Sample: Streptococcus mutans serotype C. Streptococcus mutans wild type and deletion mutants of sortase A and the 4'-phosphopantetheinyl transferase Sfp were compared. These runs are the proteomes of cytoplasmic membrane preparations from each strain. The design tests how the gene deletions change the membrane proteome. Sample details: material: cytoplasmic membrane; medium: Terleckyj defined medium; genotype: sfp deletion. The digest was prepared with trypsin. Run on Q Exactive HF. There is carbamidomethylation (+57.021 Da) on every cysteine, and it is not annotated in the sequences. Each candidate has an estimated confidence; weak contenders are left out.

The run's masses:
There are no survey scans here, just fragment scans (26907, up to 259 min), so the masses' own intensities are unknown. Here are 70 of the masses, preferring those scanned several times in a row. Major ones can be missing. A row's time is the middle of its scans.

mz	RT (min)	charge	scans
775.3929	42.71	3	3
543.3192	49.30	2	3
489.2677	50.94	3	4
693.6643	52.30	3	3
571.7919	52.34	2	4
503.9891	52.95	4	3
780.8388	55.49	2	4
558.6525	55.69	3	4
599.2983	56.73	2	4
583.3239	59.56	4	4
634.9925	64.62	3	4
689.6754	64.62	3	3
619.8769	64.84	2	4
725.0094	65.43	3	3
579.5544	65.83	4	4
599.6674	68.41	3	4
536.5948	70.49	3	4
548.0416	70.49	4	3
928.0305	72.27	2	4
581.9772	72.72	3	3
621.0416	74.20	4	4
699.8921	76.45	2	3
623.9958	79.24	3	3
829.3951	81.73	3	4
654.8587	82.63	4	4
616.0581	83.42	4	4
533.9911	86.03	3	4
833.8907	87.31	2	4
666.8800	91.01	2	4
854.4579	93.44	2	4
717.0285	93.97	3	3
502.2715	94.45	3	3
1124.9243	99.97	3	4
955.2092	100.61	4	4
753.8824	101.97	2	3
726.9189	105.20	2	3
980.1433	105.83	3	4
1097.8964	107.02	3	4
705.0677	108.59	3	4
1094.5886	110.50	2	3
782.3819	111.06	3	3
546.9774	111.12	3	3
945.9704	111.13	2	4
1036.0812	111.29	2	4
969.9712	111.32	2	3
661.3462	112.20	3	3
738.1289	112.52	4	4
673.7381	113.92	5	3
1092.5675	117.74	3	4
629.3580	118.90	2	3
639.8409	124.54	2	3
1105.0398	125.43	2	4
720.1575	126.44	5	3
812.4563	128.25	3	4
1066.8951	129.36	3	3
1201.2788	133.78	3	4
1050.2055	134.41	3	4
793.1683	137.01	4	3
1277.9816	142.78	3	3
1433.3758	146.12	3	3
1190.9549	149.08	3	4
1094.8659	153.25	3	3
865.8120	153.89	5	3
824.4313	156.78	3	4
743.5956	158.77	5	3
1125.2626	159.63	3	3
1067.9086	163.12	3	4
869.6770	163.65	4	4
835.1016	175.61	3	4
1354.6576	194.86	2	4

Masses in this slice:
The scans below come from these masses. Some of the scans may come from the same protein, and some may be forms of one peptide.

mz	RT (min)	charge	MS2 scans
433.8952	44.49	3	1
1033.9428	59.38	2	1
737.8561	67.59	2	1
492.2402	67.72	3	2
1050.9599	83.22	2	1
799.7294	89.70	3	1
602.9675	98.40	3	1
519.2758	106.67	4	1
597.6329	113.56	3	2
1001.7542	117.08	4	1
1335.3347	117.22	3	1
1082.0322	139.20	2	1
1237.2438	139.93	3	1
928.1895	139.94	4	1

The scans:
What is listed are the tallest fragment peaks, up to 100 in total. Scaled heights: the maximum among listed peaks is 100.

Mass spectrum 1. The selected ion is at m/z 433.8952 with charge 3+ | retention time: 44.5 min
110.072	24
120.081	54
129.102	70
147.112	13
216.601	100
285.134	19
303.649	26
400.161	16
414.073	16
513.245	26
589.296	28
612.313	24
Likeliest peptide: HFDIVVAAEGNK (confident)
Labelled peaks: Imm-H = 110.072; Imm-F = 120.081; y_1-H2O = 129.102; y_1 = 147.112; b_2 = 285.134; b_3 = 400.161; b_4 = 513.245; y_6 = 589.296; b_5 = 612.313

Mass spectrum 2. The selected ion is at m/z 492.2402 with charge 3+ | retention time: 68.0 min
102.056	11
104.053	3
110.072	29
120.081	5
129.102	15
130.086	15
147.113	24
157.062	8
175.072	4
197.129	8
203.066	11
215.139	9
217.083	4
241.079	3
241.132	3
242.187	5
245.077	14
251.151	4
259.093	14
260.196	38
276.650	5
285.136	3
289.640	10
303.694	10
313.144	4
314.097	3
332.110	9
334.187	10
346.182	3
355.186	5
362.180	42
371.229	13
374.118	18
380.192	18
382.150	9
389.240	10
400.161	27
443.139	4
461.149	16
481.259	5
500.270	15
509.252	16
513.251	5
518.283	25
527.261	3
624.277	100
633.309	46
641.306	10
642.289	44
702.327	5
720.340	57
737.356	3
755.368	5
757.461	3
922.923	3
Likeliest peptide: ELHFDISDEELK (confident)
Labelled peaks: a_1 = 102.056; Imm-H = 110.072; Imm-F = 120.081; y_1-H2O = 129.102; y_1-NH3 = 130.086; y_1 = 147.113; int SD-CO = 175.072; int SD = 203.066; a_2 = 215.139; int DE-CO = 217.083; y_2-H2O = 242.187; int DE = 245.077; int LH = 251.151; int EE = 259.093; y_2 = 260.196; int HF = 285.136; int SDE-H2O = 314.097; int SDE = 332.110; b_3-H2O = 362.180; y_3-H2O = 371.229; int DEE = 374.118; b_3 = 380.192; y_3 = 389.240; int HFD = 400.161; int SDEE = 461.149; y_4-H2O = 500.270; b_4-H2O = 509.252; y_4 = 518.283; b_4 = 527.261; b_5-H2O = 624.277; y_5 = 633.309; b_5 = 642.289; y_6-H2O = 702.327; y_6 = 720.340; b_6-H2O = 737.356; b_6 = 755.368

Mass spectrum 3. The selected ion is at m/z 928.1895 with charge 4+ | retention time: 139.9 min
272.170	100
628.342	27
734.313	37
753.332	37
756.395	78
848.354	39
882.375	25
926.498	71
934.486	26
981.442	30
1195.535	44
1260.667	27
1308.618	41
Likeliest peptide: VPQDYMNSNQFDEYLIQVEHDFAGLQEQVPR (possible)
Labelled peaks: y_2 = 272.170; y_5 = 628.342; b_6 = 734.313; y_6 = 756.395; b_7 = 848.354; y_8 = 926.498

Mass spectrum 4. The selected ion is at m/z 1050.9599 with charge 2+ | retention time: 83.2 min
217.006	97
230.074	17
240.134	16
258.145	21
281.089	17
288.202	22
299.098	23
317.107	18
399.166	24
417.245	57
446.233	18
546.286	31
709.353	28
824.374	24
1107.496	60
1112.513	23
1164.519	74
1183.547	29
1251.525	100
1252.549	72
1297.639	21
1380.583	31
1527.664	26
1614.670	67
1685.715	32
Likeliest peptide: not identified

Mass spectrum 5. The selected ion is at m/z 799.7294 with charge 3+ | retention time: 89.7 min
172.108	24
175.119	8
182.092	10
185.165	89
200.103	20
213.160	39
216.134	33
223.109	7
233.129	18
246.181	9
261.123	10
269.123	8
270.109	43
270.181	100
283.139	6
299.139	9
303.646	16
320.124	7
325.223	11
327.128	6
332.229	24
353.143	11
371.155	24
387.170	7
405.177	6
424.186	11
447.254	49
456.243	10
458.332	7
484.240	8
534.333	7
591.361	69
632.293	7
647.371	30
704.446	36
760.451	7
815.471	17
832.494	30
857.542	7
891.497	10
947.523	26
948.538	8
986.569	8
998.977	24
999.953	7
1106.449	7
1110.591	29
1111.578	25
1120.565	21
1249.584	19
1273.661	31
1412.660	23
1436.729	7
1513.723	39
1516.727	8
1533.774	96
Likeliest peptide: VIGMPGDTITYENDMLSIN[Deamidated]GKK (confident)
Labelled peaks: a_2 = 185.165; b_2 = 213.160; int PGD = 270.109; b_3 = 270.181; y_3 = 332.229; int PGDT = 371.155; y_4 = 447.254; int PGDTI = 484.240; y_6 = 647.371; y_7 = 760.451; y_8 = 891.497; y_18++ = 998.977; y_10 = 1120.565; y_12 = 1412.660; y_13 = 1513.723

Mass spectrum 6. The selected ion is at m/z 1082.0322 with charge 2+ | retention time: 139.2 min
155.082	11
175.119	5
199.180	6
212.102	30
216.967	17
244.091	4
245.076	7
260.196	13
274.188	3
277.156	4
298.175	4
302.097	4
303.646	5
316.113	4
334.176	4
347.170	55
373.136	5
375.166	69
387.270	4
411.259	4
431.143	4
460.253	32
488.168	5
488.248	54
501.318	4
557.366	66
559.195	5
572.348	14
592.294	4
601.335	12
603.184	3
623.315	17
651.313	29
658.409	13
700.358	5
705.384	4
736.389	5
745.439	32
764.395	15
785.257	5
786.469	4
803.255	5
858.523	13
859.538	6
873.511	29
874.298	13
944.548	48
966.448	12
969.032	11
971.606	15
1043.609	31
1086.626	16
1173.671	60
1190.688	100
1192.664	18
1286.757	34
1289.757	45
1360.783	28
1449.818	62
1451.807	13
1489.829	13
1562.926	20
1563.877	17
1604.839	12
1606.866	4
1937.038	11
Likeliest peptide: ADDEQDEAVFVASTIANIVR (confident)
Labelled peaks: y_1 = 175.119; y_2 = 274.188; b_3 = 302.097; int DEA = 316.113; int DEQ = 373.136; y_3 = 387.270; b_4 = 431.143; y_4 = 501.318; b_5 = 559.195; y_5 = 572.348; b_7-H2O = 785.257; y_7 = 786.469; b_7 = 803.255; y_8 = 873.511; b_8 = 874.298; y_9 = 944.548; y_10 = 1043.609; y_11-NH3 = 1173.671; y_11 = 1190.688; y_12 = 1289.757; y_13 = 1360.783; y_14 = 1489.829; y_15 = 1604.839
Probable second peptide in the scan: ILPGGYIYLSDLLSTPSILK, 2+, precursor 1082.12. Ions: y_2 = 260.196; y_5 = 557.366; b_6 = 601.335; y_6 = 658.409; y_7 = 745.439; y_8 = 858.523; y_9 = 971.606; y_12 = 1286.757; y_13 = 1449.818; b_15 = 1606.866

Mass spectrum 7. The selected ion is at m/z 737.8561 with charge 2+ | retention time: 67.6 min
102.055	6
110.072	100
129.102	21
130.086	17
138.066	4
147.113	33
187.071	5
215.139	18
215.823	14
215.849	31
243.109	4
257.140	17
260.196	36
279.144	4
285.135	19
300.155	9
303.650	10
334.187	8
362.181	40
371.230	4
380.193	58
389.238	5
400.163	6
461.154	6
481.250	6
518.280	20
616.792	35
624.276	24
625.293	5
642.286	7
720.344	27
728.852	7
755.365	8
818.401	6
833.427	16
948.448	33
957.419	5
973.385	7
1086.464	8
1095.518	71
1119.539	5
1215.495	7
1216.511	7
The same neutral mass as scan 2, at another charge and at about the same time. The peaks in common include that scan's b_3, b_5, b_6, y_1, y_2, y_3, y_4 and y_6.
Likeliest peptide: ELHFDISDEELK (confident)
Labelled peaks: a_1 = 102.055; Imm-H = 110.072; y_1-H2O = 129.102; y_1-NH3 = 130.086; y_1 = 147.113; a_2 = 215.139; int HF-CO = 257.140; y_2 = 260.196; int HF = 285.135; b_3-H2O = 362.181; y_3-H2O = 371.230; b_3 = 380.193; y_3 = 389.238; int HFD = 400.163; y_4 = 518.280; y_10++ = 616.792; b_5-H2O = 624.276; b_5 = 642.286; y_6 = 720.344; precursor-H2O++ = 728.852; b_6 = 755.365; y_7 = 833.427; y_8 = 948.448; b_8 = 957.419; b_9 = 1086.464; y_9 = 1095.518; b_10 = 1215.495

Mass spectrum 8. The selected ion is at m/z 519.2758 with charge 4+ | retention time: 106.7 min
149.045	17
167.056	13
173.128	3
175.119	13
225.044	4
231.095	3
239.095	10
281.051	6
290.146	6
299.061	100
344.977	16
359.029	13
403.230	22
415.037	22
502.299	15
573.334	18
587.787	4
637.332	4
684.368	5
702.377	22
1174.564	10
Likeliest peptide: SKLDHYSITEVVEAVLDR (probable)
Labelled peaks: y_1 = 175.119; y_2 = 290.146; y_3 = 403.230; y_4 = 502.299; y_5 = 573.334; b_10++ = 587.787; b_11++ = 637.332; y_6-H2O = 684.368; y_6 = 702.377; b_10 = 1174.564

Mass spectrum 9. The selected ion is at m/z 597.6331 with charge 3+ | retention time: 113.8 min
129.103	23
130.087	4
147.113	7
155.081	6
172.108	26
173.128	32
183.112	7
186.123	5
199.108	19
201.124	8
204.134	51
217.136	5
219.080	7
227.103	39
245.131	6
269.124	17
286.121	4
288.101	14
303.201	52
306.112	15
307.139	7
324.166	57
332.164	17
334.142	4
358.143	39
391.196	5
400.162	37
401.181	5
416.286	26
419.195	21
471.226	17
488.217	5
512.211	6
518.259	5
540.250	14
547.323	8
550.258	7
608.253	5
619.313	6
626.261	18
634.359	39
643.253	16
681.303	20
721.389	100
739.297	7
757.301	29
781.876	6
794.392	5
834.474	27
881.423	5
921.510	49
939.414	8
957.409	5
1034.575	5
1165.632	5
Likeliest peptide: GGPGMPEMLSLSSMIVGK (confident)
Labelled peaks: y_1-H2O = 129.103; y_1-NH3 = 130.087; y_1 = 147.113; int GP = 155.081; int LS-CO = 173.128; int LS-H2O = 183.112; y_2-H2O = 186.123; int PE-CO = 199.108; int LS = 201.124; y_2 = 204.134; int ML-CO = 217.136; int SM = 219.080; int PE = 227.103; int ML = 245.131; b_4 = 269.124; int PGM = 286.121; int SSM-H2O = 288.101; y_3 = 303.201; int SSM = 306.112; int MLS = 332.164; int MPE = 358.143; b_5 = 400.162; y_4 = 416.286; int LSSM = 419.195; int PEML = 471.226; y_5 = 547.323; b_7-H2O = 608.253; b_7 = 626.261; y_6 = 634.359; int PGMPEM = 643.253; y_7 = 721.389; b_8-H2O = 739.297; b_8 = 757.301; y_15-NH3++ = 781.876; y_8 = 834.474; y_9 = 921.510; b_10-H2O = 939.414; b_10 = 957.409; y_10 = 1034.575; y_11 = 1165.632

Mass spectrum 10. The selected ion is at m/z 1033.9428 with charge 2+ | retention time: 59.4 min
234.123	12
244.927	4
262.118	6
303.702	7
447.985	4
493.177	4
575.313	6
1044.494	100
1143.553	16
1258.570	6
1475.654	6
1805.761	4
Likeliest peptide: NFDDTTDDVPENETGLER (probable)
Labelled peaks: a_2 = 234.123; b_2 = 262.118; y_5 = 575.313; y_9 = 1044.494; y_10 = 1143.553; y_16 = 1805.761

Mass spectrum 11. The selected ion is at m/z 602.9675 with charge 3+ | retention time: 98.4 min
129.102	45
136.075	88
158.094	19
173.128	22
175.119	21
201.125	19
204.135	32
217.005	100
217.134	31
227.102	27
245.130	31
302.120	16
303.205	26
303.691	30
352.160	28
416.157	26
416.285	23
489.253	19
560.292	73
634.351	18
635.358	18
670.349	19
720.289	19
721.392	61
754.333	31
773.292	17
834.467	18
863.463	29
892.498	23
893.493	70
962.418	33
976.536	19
Relative to scan 9, this peptide measures about 16.00 Da heavier. Shared peaks include scan 9's y_2, y_3, y_4, y_6, y_7 and y_8. Moved by the same mass: that scan's b_5 to 416.157, b_8 to 773.292.
Likeliest peptide: GGPGM[Oxidation]PEMLSLSSMIVGK (likely); or GGPGMPEM[Oxidation]LSLSSMIVGK (unlikely)
Labelled peaks (best match): y_1-H2O = 129.102; y_2 = 204.135; y_3 = 303.205; b_5-CH4SO = 352.160; b_5 = 416.157; y_4 = 416.285; y_6 = 634.351; y_7 = 721.392; b_8 = 773.292; y_8 = 834.467

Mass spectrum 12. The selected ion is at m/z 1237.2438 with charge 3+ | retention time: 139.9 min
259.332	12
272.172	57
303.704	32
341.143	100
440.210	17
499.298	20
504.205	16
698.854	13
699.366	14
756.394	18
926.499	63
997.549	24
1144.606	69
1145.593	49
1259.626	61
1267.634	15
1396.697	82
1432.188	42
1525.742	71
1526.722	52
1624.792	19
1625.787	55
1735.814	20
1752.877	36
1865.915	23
Likeliest peptide: VPQDYMNSNQFDEYLIQVEHDFAGLQEQVPR (probable)
Labelled peaks: y_2 = 272.172; int PQD = 341.143; b_4 = 440.210; y_4 = 499.298; int PQDY = 504.205; y_12++ = 698.854; y_6 = 756.394; y_8 = 926.499; y_9 = 997.549; y_10 = 1144.606; y_11 = 1259.626; y_12 = 1396.697; y_13 = 1525.742; y_14 = 1624.792; y_15-NH3 = 1735.814; y_15 = 1752.877; y_16 = 1865.915

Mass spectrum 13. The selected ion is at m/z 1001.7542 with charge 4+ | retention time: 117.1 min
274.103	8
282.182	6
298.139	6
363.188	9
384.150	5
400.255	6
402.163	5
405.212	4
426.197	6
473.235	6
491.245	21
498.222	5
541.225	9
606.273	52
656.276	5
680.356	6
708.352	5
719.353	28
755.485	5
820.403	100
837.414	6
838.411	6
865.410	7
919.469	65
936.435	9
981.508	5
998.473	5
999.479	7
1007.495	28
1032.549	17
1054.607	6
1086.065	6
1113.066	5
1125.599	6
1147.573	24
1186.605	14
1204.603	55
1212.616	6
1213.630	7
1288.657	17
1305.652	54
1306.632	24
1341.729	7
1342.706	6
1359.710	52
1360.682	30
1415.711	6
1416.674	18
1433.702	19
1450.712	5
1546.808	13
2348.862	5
Likeliest peptide: FSGGTYGLVVGHIAPEAQDGGPIAYLQTGDIVTIDQDTK (probable)
Labelled peaks: int TGD = 274.103; int IAP = 282.182; int APE = 298.139; y_3 = 363.188; int QTGD = 402.163; int YLQ = 405.212; int PEAQ = 426.197; y_4-H2O = 473.235; y_4 = 491.245; int PEAQD = 541.225; y_5 = 606.273; b_14++ = 680.356; y_13-H2O++ = 708.352; y_6 = 719.353; y_7 = 820.403; y_8 = 919.469; b_10 = 981.508; b_21-H2O++ = 998.473; b_21++ = 1007.495; y_9 = 1032.549; y_10 = 1147.573; y_11-H2O = 1186.605; y_11 = 1204.603; b_13 = 1288.657; y_12 = 1305.652; b_14 = 1359.710; y_13-H2O = 1415.711; y_13-NH3 = 1416.674; y_13 = 1433.702; y_14 = 1546.808

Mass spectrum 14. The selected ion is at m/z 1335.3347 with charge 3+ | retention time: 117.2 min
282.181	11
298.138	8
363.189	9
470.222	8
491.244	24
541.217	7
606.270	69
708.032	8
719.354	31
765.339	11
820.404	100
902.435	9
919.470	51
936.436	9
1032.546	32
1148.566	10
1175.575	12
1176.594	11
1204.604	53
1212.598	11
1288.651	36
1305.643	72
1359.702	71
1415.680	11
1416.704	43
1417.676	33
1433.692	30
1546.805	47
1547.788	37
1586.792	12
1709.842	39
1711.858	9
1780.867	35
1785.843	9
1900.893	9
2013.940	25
The same neutral mass as scan 13, at another charge and at about the same time. Shared peaks include that scan's y_6, y_7, y_8, y_9, y_11, y_12, y_13 and y_14.
Likeliest peptide: FSGGTYGLVVGHIAPEAQDGGPIAYLQTGDIVTIDQDTK (probable)
Labelled peaks: int IAP = 282.181; int APE = 298.138; y_3 = 363.189; y_4 = 491.244; y_5 = 606.270; y_6 = 719.354; b_8-H2O = 765.339; y_7 = 820.404; y_8-NH3 = 902.435; y_8 = 919.470; y_9 = 1032.546; b_12 = 1175.575; y_11 = 1204.604; b_13 = 1288.651; y_12 = 1305.643; b_14 = 1359.702; y_13-H2O = 1415.680; y_13-NH3 = 1416.704; y_13 = 1433.692; y_14 = 1546.805; y_15 = 1709.842; y_16 = 1780.867; b_21 = 2013.940

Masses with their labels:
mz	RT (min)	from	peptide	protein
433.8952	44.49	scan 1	HFDIVVAAEGNK	lepB
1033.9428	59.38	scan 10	NFDDTTDDVPENETGLER	pcrA
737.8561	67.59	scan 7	ELHFDISDEELK	ilvD
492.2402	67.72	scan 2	ELHFDISDEELK	ilvD
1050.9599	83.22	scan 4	unassigned	-
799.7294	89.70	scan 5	VIGMPGDTITYENDMLSIN[Deamidated]GKK	lepB
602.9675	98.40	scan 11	GGPGM[Oxidation]PEMLSLSSMIVGK (site uncertain)	ilvD
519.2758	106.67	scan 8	SKLDHYSITEVVEAVLDR	pcrA
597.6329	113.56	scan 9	GGPGMPEMLSLSSMIVGK	ilvD
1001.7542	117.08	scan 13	FSGGTYGLVVGHIAPEAQDGGPIAYLQTGDIVTIDQDTK	ilvD
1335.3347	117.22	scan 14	FSGGTYGLVVGHIAPEAQDGGPIAYLQTGDIVTIDQDTK	ilvD
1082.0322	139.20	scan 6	ADDEQDEAVFVASTIANIVR	pcrA
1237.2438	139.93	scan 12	VPQDYMNSNQFDEYLIQVEHDFAGLQEQVPR	Putative gluconeogenesis factor (A0AAX1K403)
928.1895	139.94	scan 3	VPQDYMNSNQFDEYLIQVEHDFAGLQEQVPR (uncertain)	Putative gluconeogenesis factor (A0AAX1K403), if the peptide is right

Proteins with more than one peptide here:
- Scans 1 and 5: 2 peptides of Signal peptidase I (lepB, A0AAX1K2A8). These scans cover residues 56-67 and 73-94 of its 195 residues.
- Scans 2, 7, 9, 11, 13 and 14: 3 peptides of Dihydroxy-acid dehydratase (ilvD, Q8DRT7). These scans cover residues 446-463 and 477-527 of its 571 residues.
- Scans 6, 8 and 10: 3 peptides of ATP-dependent DNA helicase (pcrA, A0AAX1K3J8). These scans cover residues 321-340, 468-485 and 516-533 of its 758 residues.